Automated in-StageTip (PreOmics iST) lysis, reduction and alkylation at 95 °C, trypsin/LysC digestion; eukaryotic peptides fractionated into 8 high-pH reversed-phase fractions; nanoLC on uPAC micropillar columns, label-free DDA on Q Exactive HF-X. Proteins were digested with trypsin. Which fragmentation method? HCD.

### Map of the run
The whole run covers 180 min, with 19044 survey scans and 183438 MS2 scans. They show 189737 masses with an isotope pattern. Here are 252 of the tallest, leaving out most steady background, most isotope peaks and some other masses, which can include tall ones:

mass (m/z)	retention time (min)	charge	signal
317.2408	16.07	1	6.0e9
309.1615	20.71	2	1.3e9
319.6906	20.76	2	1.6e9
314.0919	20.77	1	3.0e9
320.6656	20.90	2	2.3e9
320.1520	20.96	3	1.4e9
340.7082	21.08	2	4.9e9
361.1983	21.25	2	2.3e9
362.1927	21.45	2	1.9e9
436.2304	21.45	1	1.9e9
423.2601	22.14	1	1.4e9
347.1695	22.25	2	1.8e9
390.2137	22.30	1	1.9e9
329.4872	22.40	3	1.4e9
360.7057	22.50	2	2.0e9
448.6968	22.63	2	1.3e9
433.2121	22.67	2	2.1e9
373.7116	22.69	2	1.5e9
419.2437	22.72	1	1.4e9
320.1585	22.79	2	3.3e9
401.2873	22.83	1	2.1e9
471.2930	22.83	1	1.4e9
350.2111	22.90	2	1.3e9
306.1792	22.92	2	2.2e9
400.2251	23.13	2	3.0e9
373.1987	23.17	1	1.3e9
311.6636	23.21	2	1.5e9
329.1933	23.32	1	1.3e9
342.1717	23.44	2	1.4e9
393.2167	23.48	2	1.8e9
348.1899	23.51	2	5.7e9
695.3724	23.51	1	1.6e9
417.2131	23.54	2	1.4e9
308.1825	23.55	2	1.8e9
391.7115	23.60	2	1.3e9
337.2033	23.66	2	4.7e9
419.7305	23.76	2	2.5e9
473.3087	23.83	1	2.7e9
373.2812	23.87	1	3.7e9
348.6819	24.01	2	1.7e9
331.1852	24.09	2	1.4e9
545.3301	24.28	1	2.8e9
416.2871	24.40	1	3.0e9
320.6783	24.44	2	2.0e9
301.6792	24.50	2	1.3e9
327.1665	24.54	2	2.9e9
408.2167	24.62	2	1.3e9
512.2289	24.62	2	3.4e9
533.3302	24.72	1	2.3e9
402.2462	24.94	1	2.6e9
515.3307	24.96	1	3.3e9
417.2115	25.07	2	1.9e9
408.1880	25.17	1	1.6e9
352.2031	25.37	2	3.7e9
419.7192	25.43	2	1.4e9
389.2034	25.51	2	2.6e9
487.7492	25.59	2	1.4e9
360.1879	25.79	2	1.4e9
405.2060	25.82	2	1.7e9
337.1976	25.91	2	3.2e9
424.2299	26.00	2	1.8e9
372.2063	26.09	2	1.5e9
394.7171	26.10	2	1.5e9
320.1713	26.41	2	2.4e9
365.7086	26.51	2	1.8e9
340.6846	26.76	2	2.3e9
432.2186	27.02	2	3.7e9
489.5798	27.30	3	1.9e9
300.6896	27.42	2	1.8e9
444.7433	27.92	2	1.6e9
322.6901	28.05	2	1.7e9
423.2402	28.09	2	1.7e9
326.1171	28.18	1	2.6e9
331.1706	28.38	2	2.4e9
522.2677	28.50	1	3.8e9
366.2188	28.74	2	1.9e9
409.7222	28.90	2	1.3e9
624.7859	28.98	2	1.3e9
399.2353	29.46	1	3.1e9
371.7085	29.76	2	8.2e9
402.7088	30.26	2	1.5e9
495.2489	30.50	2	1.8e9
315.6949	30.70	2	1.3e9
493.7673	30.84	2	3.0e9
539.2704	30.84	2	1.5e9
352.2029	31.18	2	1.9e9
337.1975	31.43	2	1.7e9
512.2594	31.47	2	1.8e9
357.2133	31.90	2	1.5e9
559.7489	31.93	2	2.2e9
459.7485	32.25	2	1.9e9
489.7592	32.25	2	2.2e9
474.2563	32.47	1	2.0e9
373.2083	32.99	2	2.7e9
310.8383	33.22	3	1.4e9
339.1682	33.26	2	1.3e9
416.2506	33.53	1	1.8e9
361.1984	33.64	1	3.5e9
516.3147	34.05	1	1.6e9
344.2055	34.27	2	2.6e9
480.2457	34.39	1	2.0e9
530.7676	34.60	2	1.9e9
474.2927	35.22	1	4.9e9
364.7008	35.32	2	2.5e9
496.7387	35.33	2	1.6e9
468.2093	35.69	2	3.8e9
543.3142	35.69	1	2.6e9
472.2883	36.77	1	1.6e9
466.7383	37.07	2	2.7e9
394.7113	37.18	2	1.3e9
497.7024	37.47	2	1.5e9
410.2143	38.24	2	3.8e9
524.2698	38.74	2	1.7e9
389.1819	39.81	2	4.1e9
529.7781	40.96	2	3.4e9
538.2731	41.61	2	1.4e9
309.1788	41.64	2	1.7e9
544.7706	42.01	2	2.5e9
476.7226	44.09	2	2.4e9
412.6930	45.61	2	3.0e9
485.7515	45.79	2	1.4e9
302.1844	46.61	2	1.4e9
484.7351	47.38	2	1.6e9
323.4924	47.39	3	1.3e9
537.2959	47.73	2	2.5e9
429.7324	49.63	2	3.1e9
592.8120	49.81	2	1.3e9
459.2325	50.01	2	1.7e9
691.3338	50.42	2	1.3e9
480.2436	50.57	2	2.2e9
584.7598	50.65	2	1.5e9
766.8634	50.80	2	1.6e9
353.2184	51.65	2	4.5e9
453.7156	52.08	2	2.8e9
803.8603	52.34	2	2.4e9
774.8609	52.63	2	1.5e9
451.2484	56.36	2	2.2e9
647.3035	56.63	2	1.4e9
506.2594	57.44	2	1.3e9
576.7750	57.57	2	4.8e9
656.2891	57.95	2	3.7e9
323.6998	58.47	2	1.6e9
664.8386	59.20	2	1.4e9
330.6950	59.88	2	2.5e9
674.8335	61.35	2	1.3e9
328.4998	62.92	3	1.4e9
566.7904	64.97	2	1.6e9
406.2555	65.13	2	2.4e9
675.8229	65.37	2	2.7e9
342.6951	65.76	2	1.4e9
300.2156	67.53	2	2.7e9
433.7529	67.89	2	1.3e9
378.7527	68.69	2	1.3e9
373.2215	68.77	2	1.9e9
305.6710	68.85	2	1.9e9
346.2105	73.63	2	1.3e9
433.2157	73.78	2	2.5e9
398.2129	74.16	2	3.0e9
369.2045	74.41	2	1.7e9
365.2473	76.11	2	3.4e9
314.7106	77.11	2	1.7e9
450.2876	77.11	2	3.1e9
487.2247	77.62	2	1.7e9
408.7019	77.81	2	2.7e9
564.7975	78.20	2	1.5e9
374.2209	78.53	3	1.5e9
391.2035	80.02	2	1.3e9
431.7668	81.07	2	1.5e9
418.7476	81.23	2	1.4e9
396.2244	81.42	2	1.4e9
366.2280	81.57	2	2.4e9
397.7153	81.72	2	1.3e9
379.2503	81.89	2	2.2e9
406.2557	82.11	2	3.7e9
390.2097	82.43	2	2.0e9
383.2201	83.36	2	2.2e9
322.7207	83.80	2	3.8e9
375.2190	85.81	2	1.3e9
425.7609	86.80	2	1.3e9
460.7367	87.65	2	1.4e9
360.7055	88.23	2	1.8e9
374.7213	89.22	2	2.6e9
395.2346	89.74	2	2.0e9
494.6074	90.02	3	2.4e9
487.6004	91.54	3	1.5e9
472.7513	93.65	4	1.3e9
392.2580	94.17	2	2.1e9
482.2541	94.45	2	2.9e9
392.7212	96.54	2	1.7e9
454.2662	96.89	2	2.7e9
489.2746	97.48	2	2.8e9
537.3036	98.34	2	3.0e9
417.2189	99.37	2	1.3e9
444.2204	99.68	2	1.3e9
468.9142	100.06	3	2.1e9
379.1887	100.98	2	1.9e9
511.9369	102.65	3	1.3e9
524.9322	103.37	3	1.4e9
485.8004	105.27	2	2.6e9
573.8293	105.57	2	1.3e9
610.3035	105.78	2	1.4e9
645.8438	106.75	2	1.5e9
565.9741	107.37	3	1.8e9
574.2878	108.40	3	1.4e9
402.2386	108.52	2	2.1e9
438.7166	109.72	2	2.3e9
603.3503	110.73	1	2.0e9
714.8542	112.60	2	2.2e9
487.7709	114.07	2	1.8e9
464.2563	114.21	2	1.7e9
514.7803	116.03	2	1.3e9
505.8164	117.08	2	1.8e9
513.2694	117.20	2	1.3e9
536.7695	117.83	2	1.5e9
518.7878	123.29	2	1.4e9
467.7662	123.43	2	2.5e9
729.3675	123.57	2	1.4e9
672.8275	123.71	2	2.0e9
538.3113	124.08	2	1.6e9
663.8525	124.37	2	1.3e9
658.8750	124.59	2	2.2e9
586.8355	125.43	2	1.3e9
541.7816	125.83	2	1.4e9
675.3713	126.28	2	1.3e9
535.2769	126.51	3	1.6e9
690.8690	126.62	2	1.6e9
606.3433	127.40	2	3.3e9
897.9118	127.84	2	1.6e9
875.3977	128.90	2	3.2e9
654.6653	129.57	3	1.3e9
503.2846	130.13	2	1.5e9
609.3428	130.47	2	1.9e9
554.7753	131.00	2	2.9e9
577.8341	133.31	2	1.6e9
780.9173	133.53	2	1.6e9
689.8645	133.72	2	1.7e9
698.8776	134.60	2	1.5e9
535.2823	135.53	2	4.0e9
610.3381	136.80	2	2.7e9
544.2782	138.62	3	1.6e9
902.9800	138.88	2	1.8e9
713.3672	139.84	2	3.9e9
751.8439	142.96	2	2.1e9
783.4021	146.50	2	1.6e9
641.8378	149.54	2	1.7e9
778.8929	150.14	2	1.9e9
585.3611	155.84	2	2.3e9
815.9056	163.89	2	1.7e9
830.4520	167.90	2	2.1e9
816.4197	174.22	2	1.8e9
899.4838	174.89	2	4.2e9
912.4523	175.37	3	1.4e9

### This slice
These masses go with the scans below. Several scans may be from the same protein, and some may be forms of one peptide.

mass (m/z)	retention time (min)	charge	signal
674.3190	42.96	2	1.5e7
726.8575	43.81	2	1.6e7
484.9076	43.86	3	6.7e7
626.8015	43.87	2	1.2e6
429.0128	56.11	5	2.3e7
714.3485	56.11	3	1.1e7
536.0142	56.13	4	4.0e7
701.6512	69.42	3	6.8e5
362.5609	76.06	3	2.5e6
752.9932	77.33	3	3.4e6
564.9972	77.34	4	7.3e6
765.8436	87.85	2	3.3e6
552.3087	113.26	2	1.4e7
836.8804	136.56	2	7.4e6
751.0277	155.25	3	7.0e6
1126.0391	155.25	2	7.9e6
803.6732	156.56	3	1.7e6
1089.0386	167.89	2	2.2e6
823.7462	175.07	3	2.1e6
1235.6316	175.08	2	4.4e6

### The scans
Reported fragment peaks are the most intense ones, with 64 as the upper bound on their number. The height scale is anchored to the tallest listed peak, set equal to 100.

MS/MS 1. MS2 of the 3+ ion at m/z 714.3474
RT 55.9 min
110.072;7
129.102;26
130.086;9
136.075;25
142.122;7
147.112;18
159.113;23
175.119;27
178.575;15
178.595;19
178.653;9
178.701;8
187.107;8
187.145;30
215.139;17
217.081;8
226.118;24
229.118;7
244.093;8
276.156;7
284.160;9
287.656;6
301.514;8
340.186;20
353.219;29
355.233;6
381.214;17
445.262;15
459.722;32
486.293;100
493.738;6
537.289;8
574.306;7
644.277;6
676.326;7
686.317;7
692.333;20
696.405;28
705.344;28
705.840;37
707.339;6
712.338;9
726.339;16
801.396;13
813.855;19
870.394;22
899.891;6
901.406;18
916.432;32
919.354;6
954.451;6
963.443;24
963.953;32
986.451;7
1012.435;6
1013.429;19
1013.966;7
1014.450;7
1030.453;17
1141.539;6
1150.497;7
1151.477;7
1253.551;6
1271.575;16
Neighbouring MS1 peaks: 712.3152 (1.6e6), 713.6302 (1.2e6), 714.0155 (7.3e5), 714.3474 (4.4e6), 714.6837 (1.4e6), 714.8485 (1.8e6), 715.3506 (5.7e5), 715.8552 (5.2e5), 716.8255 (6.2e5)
Ions assigned:
147.112	y1 +K
276.156	y2 +E
712.338	y7
1013.429	y9 +WD
1150.497	y10 +H
644.277	y11^2+ +H
813.855	y14^2+ +TTH
870.394	y15^2+ +L
963.443	y17^2+ +SV
1013.966	y18^2+ +T
215.139	b2 +LT
129.102	y1-18
130.086	y1-17
954.451	y17-18^2+
284.160	b3-18
705.840	b12-18^2+
187.145	a2
110.072	imm(H)
963.953	y17^2+ isotope
Likeliest peptide: LTSVLTTHHHWDHAGGNEK at M+1 (99%)

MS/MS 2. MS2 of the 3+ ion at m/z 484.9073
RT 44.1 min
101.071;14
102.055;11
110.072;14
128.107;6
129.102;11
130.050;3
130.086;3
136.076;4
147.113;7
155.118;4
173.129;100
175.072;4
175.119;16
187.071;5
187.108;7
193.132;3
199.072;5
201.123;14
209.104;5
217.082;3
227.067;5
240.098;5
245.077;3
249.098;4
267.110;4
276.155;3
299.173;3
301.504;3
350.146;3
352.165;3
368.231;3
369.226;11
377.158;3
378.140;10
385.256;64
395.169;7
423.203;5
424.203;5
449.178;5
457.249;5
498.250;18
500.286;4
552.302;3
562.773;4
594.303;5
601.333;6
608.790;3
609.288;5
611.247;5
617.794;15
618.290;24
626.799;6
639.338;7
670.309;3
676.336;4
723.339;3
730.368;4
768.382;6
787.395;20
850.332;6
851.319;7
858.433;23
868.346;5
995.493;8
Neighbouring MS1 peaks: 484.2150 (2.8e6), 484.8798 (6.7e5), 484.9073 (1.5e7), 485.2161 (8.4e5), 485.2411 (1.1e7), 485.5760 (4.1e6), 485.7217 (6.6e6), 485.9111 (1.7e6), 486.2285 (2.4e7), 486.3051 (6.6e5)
Ions assigned:
175.119	y1 +R
385.256	y3 +PI
193.132	y3^2+
500.286	y4 +D
601.333	y5 +T
730.368	y6 +E
787.395	y7 +G
858.433	y8 +A
995.493	y9 +H
498.250	y9^2+
562.773	y10^2+ +E
626.799	y11^2+ +Q
676.336	y12^2+ +V
201.123	b2 +TV
723.339	b7
368.231	y3-17
617.794	y11-18^2+
618.290	y11-17^2+
173.129	a2
187.071	internal GE
199.072	internal TD-18
209.104	internal HA
217.082	internal TD
249.098	internal EH-18
267.110	internal EH
377.158	internal QEH-18
395.169	internal QEH
101.071	imm(Q)
102.055	imm(E)
110.072	imm(H)
Likeliest peptide: TVQEHAGETDPIR (99%)

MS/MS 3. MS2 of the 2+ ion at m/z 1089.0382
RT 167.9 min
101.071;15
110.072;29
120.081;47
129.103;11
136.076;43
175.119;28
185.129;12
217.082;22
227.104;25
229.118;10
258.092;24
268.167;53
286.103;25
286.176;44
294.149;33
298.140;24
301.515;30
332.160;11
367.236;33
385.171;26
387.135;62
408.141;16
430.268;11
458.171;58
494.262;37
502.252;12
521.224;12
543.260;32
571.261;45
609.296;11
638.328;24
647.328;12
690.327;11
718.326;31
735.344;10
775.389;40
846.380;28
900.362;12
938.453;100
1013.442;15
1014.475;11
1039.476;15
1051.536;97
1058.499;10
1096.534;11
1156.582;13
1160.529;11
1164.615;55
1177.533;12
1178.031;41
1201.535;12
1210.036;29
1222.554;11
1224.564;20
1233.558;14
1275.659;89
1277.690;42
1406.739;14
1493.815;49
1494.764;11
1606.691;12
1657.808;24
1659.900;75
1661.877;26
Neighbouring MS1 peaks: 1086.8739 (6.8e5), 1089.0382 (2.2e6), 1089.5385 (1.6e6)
Ions assigned:
175.119	y1 +R
647.328	y5
775.389	y6 +Q
938.453	y7 +Y
1051.536	y8 +L
1164.615	y9 +I
1277.690	y10 +L
1406.739	y11 +E
229.118	b2 +ID
521.224	b4 +YE
900.362	b7 +YSE
1013.442	b8 +L
408.141	internal DYE
101.071	imm(Q)
136.076	imm(Y)
Likeliest peptide: IDYEYSELILYQNQVMR (99%)

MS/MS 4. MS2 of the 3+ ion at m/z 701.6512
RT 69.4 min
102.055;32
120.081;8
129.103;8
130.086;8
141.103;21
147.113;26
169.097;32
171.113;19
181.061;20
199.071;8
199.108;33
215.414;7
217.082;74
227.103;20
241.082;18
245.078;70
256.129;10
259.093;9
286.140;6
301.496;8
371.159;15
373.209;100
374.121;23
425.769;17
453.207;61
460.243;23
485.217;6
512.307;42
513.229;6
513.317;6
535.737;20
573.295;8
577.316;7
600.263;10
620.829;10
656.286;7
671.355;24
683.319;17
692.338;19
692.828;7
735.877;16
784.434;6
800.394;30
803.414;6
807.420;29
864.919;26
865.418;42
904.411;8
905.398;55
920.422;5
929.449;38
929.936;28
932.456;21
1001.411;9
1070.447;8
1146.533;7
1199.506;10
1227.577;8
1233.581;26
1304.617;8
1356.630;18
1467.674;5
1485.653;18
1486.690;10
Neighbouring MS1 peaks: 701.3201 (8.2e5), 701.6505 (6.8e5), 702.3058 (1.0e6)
Ions assigned:
147.113	y1 +K
373.209	y3 +PE
577.316	y10^2+
620.829	y11^2+ +S
671.355	y12^2+ +T
735.877	y13^2+ +E
800.394	y14^2+ +E
864.919	y15^2+ +E
929.449	y16^2+ +E
245.078	b2 +DE
374.121	b3 +E
129.103	y1-18
130.086	y1-17
217.082	a2
102.055	imm(E)
865.418	y15^2+ isotope
Likeliest peptide: DEEEEETSGPREELVPEK at M+1 (99%)

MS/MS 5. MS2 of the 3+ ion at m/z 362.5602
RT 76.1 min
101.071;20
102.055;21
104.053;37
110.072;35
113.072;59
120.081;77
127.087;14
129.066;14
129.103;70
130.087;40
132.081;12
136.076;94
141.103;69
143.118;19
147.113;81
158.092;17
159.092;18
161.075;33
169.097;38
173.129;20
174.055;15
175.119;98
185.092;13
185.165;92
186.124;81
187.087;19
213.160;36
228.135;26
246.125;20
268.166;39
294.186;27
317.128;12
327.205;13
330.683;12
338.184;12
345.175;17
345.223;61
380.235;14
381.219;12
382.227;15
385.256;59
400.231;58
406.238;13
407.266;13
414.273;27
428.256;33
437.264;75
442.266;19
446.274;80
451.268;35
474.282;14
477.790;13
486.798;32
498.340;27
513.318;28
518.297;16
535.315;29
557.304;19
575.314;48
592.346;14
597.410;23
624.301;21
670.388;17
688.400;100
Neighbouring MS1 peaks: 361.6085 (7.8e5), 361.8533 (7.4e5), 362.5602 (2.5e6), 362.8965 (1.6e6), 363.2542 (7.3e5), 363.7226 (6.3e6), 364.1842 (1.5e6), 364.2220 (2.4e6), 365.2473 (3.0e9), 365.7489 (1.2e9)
Ions assigned:
175.119	y1 +R
345.223	y3 +GL
446.274	y4 +T
575.314	y5 +E
688.400	y6 +L
437.264	y7^2+ +K[+57.0215]
486.798	y8^2+ +V
213.160	b2 +LV
158.092	y1-17
428.256	y4-18
557.304	y5-18
670.388	y6-18
477.790	y8-18^2+
185.165	a2
102.055	imm(E)
Likeliest peptide: LVK[+57.0215]LETGLR (90%)

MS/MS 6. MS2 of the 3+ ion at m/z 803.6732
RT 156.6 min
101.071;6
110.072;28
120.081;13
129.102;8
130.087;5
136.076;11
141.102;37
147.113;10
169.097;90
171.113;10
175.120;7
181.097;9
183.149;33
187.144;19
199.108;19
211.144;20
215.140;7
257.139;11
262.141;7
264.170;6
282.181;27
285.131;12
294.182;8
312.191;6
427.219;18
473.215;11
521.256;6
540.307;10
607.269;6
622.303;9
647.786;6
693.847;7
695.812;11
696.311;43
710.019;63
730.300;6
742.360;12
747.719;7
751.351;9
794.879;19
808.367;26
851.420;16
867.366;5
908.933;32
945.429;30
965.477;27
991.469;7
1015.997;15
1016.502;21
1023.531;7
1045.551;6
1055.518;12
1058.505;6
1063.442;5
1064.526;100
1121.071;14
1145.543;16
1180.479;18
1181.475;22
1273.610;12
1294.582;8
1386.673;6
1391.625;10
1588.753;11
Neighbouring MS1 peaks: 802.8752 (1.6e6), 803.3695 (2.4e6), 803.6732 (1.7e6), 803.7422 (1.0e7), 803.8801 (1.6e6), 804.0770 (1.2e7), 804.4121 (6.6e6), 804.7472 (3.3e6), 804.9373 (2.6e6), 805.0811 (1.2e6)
Ions assigned:
175.120	y1 +R
730.300	y5
867.366	y6 +H
285.131	b2 +HF
257.139	a2
101.071	imm(Q)
110.072	imm(H)
120.081	imm(F)
136.076	imm(Y)
Likeliest peptide: HFFEITDDQFDFHTYC[+57.0215]MR (60%)

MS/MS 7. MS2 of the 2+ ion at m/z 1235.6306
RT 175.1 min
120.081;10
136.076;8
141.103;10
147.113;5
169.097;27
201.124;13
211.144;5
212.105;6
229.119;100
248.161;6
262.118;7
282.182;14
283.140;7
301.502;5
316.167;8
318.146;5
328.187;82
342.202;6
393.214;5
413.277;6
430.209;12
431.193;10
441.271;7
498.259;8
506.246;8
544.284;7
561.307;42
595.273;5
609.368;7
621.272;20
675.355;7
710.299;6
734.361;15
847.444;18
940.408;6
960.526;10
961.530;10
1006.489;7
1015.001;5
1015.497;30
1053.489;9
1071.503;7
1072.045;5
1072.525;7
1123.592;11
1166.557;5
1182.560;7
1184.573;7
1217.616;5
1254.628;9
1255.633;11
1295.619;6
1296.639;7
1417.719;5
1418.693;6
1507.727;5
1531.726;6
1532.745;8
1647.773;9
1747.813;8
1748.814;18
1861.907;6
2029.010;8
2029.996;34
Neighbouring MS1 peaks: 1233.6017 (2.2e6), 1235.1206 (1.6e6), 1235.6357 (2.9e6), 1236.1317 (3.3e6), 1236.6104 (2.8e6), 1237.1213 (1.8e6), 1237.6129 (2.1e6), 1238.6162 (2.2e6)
Ions assigned:
147.113	y1 +K
248.161	y2 +T
506.246	y4 +EE
621.272	y5 +D
734.361	y6 +I
847.444	y7 +L
960.526	y8 +L
1123.592	y9 +Y
1254.628	y10 +M
1531.726	y12 +NY
1747.813	y14 +TD
2029.010	y17 +PAL
1015.001	y17^2+
229.119	b2 +VE
328.187	b3 +V
441.271	b4 +L
609.368	b6 +PA
1006.489	y17-17^2+
201.124	a2
413.277	a4
141.103	internal PA-28
169.097	internal PA
211.144	internal LP
282.182	internal LPA
342.202	internal EVL
498.259	internal PALTD
136.076	imm(Y)
961.530	y8 isotope
1015.497	y17^2+ isotope
1255.633	y10 isotope
1748.814	y14 isotope
2029.996	y17 isotope
Likeliest peptide: VEVLPALTDNYMYLLIDEETK at M+1 (55%) / VEVLPALTDN[+0.9840]YMYLLIDEETK (40%)
Either deamidation, or the instrument picked a heavier isotope.

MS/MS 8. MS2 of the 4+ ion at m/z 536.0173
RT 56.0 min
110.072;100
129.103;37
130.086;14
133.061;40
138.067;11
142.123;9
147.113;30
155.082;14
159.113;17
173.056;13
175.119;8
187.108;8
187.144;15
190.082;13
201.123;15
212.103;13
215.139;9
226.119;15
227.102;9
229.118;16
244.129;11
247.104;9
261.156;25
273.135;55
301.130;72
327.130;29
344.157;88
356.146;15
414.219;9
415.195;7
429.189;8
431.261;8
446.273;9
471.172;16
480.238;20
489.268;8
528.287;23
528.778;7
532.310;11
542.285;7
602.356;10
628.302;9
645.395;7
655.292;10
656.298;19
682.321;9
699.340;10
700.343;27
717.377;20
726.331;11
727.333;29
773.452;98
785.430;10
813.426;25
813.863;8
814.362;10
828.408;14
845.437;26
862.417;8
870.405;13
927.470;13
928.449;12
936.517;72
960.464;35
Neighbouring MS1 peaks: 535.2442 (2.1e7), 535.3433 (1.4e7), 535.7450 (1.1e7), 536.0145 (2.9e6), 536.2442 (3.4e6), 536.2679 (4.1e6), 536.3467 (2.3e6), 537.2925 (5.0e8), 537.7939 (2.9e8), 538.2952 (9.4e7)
Ions assigned:
147.113	y1 +K
813.863	y14^2+
870.405	y15^2+ +L
215.139	b2 +LT
129.103	y1-18
130.086	y1-17
187.144	a2
110.072	imm(H)
814.362	y14^2+ isotope
Likeliest peptide: LTSVLTTHHHWDHAGGNEK at M+1 (60%)

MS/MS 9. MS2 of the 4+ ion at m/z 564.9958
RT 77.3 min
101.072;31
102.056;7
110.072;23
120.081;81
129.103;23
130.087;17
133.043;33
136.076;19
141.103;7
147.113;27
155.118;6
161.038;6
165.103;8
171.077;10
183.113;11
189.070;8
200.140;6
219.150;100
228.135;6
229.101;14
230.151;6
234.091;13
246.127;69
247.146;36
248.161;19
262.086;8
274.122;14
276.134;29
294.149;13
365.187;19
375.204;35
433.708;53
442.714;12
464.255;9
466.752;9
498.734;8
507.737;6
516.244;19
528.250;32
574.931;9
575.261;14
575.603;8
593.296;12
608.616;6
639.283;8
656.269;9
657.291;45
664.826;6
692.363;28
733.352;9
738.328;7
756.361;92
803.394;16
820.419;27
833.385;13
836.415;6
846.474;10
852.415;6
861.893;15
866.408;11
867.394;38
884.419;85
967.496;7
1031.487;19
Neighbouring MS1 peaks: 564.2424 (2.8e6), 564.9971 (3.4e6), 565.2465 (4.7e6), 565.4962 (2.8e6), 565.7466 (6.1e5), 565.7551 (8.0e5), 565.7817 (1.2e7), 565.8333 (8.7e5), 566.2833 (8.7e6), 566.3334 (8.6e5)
Ions assigned:
147.113	y1 +K
248.161	y2 +T
833.385	y6
664.826	y11^2+
733.352	y12^2+ +H
861.893	y14^2+ +PC[+57.0215]
574.931	y14^3+
608.616	y15^3+ +T
274.122	b2 +C[+57.0215]L
129.103	y1-18
130.087	y1-17
230.151	y2-18
133.043	a1
246.127	a2
110.072	imm(H)
136.076	imm(Y)
575.261	y14^3+ isotope
Likeliest peptide: C[+57.0215]LC[+57.0215]TPC[+57.0215]HTSGHIC[+57.0215]YYVTK (90%)

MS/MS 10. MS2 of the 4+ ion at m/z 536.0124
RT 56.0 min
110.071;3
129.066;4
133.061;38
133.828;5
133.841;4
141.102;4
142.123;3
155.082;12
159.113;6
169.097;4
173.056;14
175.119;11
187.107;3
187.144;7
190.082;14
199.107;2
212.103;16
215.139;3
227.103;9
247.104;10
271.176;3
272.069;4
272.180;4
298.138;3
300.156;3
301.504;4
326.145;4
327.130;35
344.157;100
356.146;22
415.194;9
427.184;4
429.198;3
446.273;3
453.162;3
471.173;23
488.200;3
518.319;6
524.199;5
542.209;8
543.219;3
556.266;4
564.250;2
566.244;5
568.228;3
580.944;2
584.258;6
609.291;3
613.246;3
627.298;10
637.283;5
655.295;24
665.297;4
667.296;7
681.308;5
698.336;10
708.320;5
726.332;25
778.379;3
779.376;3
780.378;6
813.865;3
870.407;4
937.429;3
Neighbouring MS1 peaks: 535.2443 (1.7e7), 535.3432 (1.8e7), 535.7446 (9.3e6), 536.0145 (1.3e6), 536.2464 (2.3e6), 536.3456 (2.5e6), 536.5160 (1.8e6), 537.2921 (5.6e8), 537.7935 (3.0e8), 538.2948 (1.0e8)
Ions assigned:
813.865	y14^2+
870.407	y15^2+ +L
215.139	b2 +LT
187.144	a2
110.071	imm(H)
Likeliest peptide: LTSVLTTHHHWDHAGGNEK at M+1 (25%)

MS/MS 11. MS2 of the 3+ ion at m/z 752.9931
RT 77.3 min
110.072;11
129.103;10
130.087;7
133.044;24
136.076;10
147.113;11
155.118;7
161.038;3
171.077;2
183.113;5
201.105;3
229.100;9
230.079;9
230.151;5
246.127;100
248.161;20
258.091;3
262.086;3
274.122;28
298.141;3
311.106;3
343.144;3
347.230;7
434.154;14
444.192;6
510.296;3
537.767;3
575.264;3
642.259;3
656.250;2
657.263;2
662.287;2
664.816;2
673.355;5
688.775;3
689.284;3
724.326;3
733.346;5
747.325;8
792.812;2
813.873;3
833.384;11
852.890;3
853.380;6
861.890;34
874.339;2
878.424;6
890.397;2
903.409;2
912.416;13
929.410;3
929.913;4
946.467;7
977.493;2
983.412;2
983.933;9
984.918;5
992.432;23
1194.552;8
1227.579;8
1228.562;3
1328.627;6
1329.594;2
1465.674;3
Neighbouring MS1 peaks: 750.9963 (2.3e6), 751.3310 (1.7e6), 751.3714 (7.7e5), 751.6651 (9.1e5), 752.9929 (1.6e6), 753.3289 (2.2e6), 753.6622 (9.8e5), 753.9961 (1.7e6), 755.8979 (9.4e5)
The same neutral mass as scan 9, at another charge and at about the same time. The peaks in common include scan 9's b2, y1, y2, y6, y11^2+, y12^2+ and y14^2+.
Ions assigned:
147.113	y1 +K
248.161	y2 +T
347.230	y3 +V
510.296	y4 +Y
673.355	y5 +Y
833.384	y6 +C[+57.0215]
946.467	y7 +I
1227.579	y10 +SGH
1328.627	y11 +T
664.816	y11^2+
1465.674	y12 +H
733.346	y12^2+
861.890	y14^2+ +PC[+57.0215]
912.416	y15^2+ +T
992.432	y16^2+ +C[+57.0215]
274.122	b2 +C[+57.0215]L
434.154	b3 +C[+57.0215]
656.250	b11^2+
792.812	b13^2+ +IC[+57.0215]
874.339	b14^2+ +Y
129.103	y1-18
130.087	y1-17
230.151	y2-18
852.890	y14-18^2+
853.380	y14-17^2+
903.409	y15-18^2+
983.412	y16-18^2+
133.044	a1
246.127	a2
747.325	precursor-17^3+
258.091	internal PC[+57.0215]
262.086	internal C[+57.0215]T
110.072	imm(H)
136.076	imm(Y)
Likeliest peptide: C[+57.0215]LC[+57.0215]TPC[+57.0215]HTSGHIC[+57.0215]YYVTK (99%)

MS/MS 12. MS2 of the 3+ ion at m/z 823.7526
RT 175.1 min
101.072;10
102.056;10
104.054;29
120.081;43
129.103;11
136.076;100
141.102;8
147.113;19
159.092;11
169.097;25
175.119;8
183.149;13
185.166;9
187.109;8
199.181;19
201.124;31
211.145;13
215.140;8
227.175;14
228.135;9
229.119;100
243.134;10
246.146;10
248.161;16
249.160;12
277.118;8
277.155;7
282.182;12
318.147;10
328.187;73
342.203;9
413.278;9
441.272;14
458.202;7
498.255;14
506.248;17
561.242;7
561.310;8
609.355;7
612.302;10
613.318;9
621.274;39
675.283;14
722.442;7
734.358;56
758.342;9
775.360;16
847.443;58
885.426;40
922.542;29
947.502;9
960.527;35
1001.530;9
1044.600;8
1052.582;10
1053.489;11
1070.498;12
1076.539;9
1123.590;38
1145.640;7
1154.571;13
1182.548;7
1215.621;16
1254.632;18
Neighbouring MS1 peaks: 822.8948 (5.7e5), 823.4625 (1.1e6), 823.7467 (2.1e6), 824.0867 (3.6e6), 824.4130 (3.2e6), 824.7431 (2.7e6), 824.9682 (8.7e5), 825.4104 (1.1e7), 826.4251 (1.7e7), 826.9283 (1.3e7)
Ions assigned:
147.113	y1 +K
248.161	y2 +T
506.248	y4 +EE
621.274	y5 +D
734.358	y6 +I
847.443	y7 +L
960.527	y8 +L
1123.590	y9 +Y
1254.632	y10 +M
229.119	b2 +VE
328.187	b3 +V
441.272	b4 +L
722.442	b7 +PAL
1215.621	b11
129.103	y1-18
201.124	a2
413.278	a4
141.102	internal PA-28
169.097	internal PA
183.149	internal LP-28
199.181	internal LL-28
211.145	internal LP
215.140	internal LT
227.175	internal LL
249.160	internal YL-28
277.155	internal YL
282.182	internal LPA
342.203	internal EVL
498.255	internal PALTD
612.302	internal PALTDN
102.056	imm(E)
104.054	imm(M)
136.076	imm(Y)
Likeliest peptide: VEVLPALTDNYMYLLIDEETK (99%)

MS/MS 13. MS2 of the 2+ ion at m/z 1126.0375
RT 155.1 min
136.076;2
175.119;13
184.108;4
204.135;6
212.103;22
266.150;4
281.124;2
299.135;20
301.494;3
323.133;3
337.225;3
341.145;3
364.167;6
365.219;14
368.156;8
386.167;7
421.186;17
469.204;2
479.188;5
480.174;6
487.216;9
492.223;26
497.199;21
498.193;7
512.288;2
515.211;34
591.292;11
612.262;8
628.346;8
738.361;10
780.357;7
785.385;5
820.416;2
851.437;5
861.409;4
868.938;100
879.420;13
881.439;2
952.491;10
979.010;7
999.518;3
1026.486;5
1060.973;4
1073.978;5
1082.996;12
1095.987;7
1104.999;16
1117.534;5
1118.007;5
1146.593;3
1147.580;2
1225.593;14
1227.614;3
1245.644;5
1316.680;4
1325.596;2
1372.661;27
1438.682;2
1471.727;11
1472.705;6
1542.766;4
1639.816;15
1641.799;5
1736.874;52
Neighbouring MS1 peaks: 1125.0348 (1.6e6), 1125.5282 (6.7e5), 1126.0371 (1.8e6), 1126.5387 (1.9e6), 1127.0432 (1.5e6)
Ions assigned:
204.135	y2 +GK
364.167	y3 +C[+57.0215]
421.186	y4 +G
492.223	y5 +A
591.292	y6 +V
738.361	y7 +F
851.437	y8 +L
952.491	y9 +T
1225.593	y12 +TGD
1372.661	y13 +F
1471.727	y14 +V
1542.766	y15 +A
1639.816	y16 +P
820.416	y16^2+
1736.874	y17 +P
868.938	y17^2+
212.103	b2 +PN
299.135	b3 +S
386.167	b4 +S
515.211	b5 +E
612.262	b6 +P
780.357	b8 +PA
879.420	b9 +V
1026.486	b10 +F
281.124	b3-18
368.156	b4-18
497.199	b5-18
861.409	b9-18
184.108	a2
487.216	a5
1117.534	precursor-17^2+
266.150	internal PPA
365.219	internal PPAV
512.288	internal PPAVF
Likeliest peptide: PNSSEPPAVFTGDTLFVAGC[+57.0215]GK (99%)

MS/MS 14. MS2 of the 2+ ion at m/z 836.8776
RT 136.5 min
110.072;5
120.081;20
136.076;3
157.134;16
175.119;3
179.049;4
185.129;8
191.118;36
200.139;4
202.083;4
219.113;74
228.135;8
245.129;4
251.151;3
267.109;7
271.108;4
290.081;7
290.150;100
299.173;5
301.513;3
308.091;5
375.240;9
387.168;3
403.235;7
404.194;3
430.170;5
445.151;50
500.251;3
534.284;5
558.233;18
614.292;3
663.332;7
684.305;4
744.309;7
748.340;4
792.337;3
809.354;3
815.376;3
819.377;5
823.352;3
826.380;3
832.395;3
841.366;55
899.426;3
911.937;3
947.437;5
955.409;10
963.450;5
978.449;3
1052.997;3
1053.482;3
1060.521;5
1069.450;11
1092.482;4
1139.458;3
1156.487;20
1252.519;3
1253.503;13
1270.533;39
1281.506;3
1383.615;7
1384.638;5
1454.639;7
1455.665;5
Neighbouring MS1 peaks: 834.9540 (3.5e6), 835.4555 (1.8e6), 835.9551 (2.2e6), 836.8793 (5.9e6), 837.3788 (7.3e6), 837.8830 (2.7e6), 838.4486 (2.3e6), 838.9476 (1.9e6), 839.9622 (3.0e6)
Ions assigned:
179.049	y1 +C[+57.0215]
308.091	y2 +E
445.151	y3 +H
558.233	y4 +L
744.309	y5 +W
841.366	y6 +P
955.409	y7 +N
1069.450	y8 +N
1156.487	y9 +S
1270.533	y10 +N
1383.615	y11 +I
1454.639	y12 +A
219.113	b2 +AF
290.150	b3 +A
403.235	b4 +I
832.395	b8
290.081	y2-18
823.352	y6-18
1139.458	y9-17
1252.519	y10-18
1253.503	y10-17
500.251	b5-17
815.376	b8-17
191.118	a2
375.240	a4
157.134	internal AI-28
185.129	internal AI
200.139	internal IN-28
202.083	internal NS
228.135	internal IN
251.151	internal LH
267.109	internal HE
299.173	internal AIN
430.170	internal NSNN
534.284	internal PWLH
110.072	imm(H)
120.081	imm(F)
Likeliest peptide: AFAINSNNPWLHEC[+57.0215] (99%)

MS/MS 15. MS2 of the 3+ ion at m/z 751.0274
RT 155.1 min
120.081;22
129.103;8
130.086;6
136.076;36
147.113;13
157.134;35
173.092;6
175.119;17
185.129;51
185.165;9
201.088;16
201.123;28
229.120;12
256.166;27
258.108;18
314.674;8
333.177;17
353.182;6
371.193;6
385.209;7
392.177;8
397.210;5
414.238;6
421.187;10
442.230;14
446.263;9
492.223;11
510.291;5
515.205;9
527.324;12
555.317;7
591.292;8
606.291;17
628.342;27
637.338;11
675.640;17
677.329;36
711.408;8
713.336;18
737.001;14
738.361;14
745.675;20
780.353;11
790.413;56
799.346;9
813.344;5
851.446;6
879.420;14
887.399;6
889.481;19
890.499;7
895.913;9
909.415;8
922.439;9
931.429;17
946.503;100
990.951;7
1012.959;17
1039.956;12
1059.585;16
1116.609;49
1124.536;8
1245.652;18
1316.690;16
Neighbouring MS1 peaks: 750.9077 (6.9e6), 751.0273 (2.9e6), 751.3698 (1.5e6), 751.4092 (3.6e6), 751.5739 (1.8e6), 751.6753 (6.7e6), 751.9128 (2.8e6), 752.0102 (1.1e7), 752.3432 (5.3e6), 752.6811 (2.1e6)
Same neutral mass as scan 13, at another charge and at about the same time. Recurring here: scan 13's b5, b8, b9, y4, y5, y6, y7 and y8.
Ions assigned:
147.113	y1 +K
421.187	y4 +GC[+57.0215]G
492.223	y5 +A
591.292	y6 +V
738.361	y7 +F
851.446	y8 +L
1124.536	y11 +GDT
515.205	b5
780.353	b8 +PPA
879.420	b9 +V
129.103	y1-18
130.086	y1-17
120.081	imm(F)
Likeliest peptide: PNSSEPPAVFTGDTLFVAGC[+57.0215]GK (90%)

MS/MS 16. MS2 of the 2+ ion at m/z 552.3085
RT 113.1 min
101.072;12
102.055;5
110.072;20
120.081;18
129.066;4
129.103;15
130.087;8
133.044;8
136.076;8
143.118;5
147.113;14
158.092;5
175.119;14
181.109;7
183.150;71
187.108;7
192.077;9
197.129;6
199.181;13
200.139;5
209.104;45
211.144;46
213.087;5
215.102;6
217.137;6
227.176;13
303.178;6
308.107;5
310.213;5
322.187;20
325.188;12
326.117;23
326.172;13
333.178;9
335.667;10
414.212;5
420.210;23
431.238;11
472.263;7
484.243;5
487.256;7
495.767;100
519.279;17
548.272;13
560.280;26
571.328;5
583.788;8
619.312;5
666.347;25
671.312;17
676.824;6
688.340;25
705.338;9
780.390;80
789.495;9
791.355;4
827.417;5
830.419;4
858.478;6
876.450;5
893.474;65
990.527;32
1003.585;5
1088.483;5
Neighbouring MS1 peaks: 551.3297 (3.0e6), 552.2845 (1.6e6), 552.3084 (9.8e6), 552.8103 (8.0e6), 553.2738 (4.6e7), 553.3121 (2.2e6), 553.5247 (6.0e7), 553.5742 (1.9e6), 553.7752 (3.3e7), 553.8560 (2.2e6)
Ions assigned:
147.113	y1 +K
333.178	y3 +GE
420.210	y4 +S
519.279	y5 +V
666.347	y6 +F
780.390	y7 +N
893.474	y8 +L
990.527	y9 +P
495.767	y9^2+
211.144	b2 +LP
129.103	y1-18
130.087	y1-17
876.450	y8-17
487.256	y9-17^2+
183.150	a2
187.108	internal VS
325.188	internal PLN
571.328	internal PLNFV
102.055	imm(E)
120.081	imm(F)
Likeliest peptide: LPLNFVSGEK (99%)
Likely also present: AHIVFDFHQAADGIQEQQR (4+), giving y1 175.119, b2 209.104, y2 303.178, b3 322.187, y3 431.238, y4 560.280, y5 688.340, b7 830.419

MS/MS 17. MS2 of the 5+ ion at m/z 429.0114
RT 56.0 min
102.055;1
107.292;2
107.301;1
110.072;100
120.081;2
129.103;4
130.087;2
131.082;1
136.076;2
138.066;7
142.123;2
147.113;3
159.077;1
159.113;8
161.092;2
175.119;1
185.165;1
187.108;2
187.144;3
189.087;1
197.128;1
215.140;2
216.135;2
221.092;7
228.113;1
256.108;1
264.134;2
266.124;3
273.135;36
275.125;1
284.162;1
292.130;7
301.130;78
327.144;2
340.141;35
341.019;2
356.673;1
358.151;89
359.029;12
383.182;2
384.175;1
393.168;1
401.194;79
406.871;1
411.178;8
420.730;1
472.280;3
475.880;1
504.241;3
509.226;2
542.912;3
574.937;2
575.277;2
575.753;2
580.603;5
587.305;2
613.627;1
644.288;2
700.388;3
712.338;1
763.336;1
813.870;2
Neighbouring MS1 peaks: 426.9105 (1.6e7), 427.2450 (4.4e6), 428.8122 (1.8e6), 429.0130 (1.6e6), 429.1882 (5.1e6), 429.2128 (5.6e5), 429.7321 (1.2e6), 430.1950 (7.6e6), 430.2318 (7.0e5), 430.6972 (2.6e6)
Ions assigned:
147.113	y1 +K
504.241	y5
575.277	y6 +A
712.338	y7 +H
356.673	y7^2+
575.753	y10^2+ +HWD
384.175	y10^3+
644.288	y11^2+ +H
763.336	y13^2+ +TH
509.226	y13^3+
813.870	y14^2+ +T
542.912	y14^3+
580.603	y15^3+ +L
613.627	y16^3+ +V
215.140	b2 +LT
129.103	y1-18
130.087	y1-17
197.128	b2-18
284.162	b3-18
187.144	a2
266.124	internal HAG
102.055	imm(E)
110.072	imm(H)
Likeliest peptide: LTSVLTTHHHWDHAGGNEK at M+1 (98%)

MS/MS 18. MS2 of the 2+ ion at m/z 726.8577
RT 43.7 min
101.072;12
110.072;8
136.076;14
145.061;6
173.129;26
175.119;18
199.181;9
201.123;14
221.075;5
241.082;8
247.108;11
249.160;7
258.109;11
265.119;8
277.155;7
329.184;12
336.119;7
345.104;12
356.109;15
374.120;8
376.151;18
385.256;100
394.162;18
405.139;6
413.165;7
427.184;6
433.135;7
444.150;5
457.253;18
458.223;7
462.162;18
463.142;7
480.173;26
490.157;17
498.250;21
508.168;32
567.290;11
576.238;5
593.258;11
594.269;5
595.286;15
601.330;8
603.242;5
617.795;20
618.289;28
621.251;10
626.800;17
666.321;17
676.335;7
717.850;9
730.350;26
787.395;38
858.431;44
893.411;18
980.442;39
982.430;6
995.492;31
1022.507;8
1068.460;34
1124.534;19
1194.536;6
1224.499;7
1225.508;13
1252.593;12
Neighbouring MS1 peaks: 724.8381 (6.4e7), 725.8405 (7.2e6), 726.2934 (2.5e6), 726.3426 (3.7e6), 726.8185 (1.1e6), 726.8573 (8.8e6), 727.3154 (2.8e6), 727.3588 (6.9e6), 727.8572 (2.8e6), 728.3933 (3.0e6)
Same neutral mass as scan 2, at another charge and at about the same time. The peaks in common include scan 2's y3, y5, y7, y8, y9, y9^2+, y11^2+ and y12^2+.
Ions assigned:
175.119	y1 +R
385.256	y3 +PI
601.330	y5 +TD
787.395	y7 +GE
858.431	y8 +A
995.492	y9 +H
498.250	y9^2+
1124.534	y10 +E
1252.593	y11 +Q
626.800	y11^2+
676.335	y12^2+ +V
201.123	b2 +TV
329.184	b3 +Q
458.223	b4 +E
595.286	b5 +H
666.321	b6 +A
1068.460	b10
617.795	y11-18^2+
618.289	y11-17^2+
173.129	a2
567.290	a5
717.850	precursor-18^2+
258.109	internal QE
101.072	imm(Q)
110.072	imm(H)
Likeliest peptide: TVQEHAGETDPIR (99%)
Likely also present: EEDVSYGSEPGQR (2+), giving b3 374.120, y4 457.253, y7 730.350, y8 893.411, y9 980.442, y11 1194.536

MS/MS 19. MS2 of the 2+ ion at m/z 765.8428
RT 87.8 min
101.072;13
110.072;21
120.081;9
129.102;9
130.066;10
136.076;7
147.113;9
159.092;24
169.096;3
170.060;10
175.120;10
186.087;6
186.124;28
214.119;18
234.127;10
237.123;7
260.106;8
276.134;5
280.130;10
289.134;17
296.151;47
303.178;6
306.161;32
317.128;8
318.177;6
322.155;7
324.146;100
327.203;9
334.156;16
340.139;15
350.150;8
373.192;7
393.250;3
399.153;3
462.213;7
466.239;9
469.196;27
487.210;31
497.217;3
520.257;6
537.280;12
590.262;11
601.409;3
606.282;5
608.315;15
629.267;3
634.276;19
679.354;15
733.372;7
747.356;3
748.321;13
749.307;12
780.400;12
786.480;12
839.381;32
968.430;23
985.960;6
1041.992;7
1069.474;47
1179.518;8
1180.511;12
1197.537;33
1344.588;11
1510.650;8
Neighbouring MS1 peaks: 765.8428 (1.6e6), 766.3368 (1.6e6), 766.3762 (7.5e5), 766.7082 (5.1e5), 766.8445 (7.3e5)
Ions assigned:
175.120	y1 +R
303.178	y2 +Q
466.239	y3 +Y
537.280	y4 +A
608.315	y5 +A
679.354	y6 +A
839.381	y7 +C[+57.0215]
968.430	y8 +E
1069.474	y9 +T
1197.537	y10 +Q
1344.588	y11 +F
334.156	b2 +WF
462.213	b3 +Q
520.257	y4-17
1179.518	y10-18
1180.511	y10-17
590.262	y10-18^2+
306.161	a2
214.119	internal AAA
101.072	imm(Q)
120.081	imm(F)
136.076	imm(Y)
159.092	imm(W)
Likeliest peptide: WFQTEC[+57.0215]AAAYQR (99%)

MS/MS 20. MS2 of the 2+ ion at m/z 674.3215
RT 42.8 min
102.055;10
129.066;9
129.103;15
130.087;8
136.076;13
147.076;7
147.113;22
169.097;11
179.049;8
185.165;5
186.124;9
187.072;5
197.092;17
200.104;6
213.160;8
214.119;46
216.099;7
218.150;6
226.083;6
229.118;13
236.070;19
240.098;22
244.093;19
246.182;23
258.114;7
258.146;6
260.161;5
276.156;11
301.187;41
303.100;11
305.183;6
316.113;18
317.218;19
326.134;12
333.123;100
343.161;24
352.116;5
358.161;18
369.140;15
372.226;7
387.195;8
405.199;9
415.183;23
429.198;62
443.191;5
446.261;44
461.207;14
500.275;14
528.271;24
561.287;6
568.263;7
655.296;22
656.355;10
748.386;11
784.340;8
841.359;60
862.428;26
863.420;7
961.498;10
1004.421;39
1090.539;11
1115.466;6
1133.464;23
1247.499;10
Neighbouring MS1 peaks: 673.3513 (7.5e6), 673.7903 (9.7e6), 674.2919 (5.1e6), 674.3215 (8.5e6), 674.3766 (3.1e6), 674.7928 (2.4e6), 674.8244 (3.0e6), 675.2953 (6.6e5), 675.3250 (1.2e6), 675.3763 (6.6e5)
Ions assigned:
147.113	y1 +K
218.150	y2 +A
305.183	y3 +S
748.386	y7
862.428	y8 +N
961.498	y9 +V
1090.539	y10 +E
129.103	y1-18
130.087	y1-17
240.098	b2-18
369.140	b3-18
102.055	a1
Likeliest peptide: EQEVNSENLSAK (90%)

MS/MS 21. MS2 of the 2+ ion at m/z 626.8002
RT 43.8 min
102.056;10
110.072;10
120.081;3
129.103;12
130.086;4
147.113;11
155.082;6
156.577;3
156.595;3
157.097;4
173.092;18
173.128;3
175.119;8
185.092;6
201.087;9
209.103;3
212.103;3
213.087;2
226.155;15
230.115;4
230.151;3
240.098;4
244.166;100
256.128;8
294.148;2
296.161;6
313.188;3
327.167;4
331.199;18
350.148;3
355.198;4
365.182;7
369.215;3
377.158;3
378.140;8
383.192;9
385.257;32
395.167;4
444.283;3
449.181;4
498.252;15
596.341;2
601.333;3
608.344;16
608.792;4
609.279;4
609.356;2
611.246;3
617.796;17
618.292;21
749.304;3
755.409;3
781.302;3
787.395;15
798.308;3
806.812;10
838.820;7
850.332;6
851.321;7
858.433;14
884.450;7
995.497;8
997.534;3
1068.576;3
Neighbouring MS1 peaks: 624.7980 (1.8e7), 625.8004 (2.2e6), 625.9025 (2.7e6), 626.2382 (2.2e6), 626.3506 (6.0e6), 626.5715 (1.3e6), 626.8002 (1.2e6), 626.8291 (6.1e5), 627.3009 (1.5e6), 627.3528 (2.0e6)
Against scan 2, this peptide measures about 200.11 Da lighter. The two peak together, so the shorter may have broken off the longer in the ion source. The peaks in common include that scan's y1, y3, y5, y7, y8, y9 and y9^2+.
Ions assigned:
175.119	y1 +R
385.257	y3 +PI
601.333	y5 +TD
787.395	y7 +GE
858.433	y8 +A
995.497	y9 +H
498.252	y9^2+
395.167	b3 +QEH
377.158	b7^2+
240.098	b2-18
378.140	b3-17
449.181	b4-17
850.332	b8-18
851.321	b8-17
230.115	a2
617.796	precursor-18^2+
618.292	precursor-17^2+
102.056	imm(E)
110.072	imm(H)
Likeliest peptide: QEHAGETDPIR (99%)

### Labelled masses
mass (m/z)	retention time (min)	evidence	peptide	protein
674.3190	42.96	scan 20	EQEVNSENLSAK	NAA16
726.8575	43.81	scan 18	TVQEHAGETDPIR	HAGH
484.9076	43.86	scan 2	TVQEHAGETDPIR	HAGH
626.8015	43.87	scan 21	QEHAGETDPIR	HAGH
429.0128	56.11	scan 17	LTSVLTTHHHWDHAGGNEK at M+1	HAGH
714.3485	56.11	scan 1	LTSVLTTHHHWDHAGGNEK at M+1	HAGH
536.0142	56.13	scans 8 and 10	LTSVLTTHHHWDHAGGNEK at M+1 (uncertain)	HAGH, if the peptide is right
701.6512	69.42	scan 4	DEEEEETSGPREELVPEK at M+1	NAA16
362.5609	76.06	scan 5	LVK[+57.0215]LETGLR	HAGH
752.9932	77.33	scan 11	C[+57.0215]LC[+57.0215]TPC[+57.0215]HTSGHIC[+57.0215]YYVTK	HAGH
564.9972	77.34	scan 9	C[+57.0215]LC[+57.0215]TPC[+57.0215]HTSGHIC[+57.0215]YYVTK	HAGH
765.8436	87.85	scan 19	WFQTEC[+57.0215]AAAYQR	NAA16
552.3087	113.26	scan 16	LPLNFVSGEK	NAA16
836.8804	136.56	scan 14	AFAINSNNPWLHEC[+57.0215]	NAA16
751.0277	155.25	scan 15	PNSSEPPAVFTGDTLFVAGC[+57.0215]GK	HAGH
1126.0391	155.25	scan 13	PNSSEPPAVFTGDTLFVAGC[+57.0215]GK	HAGH
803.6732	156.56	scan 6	HFFEITDDQFDFHTYC[+57.0215]MR (uncertain)	NAA16, if the peptide is right
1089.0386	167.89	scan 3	IDYEYSELILYQNQVMR	NAA16
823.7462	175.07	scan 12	VEVLPALTDNYMYLLIDEETK	HAGH
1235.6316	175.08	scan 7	VEVLPALTDNYMYLLIDEETK at M+1 (uncertain)	HAGH

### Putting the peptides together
- Scans 1, 2, 5, 7, 9, 11, 12, 13, 15, 17, 18 and 21: 7 peptides of Hydroxyacylglutathione hydrolase, mitochondrial (HAGH, Q5ZI23). These scans cover residues 53-73, 97-124, 154-193 and 281-293 of its 310 residues. Scans 8 and 10 may belong here too.
- Scans 3, 4, 14, 16, 19 and 20: 6 peptides of N-alpha-acetyltransferase 16, NatA auxiliary subunit (NAA16, A0A8V0XIB0). These scans cover residues 185-201, 296-305, 486-497, 579-590, 629-646 and 698-711 of its 863 residues. Scan 6 may belong here too.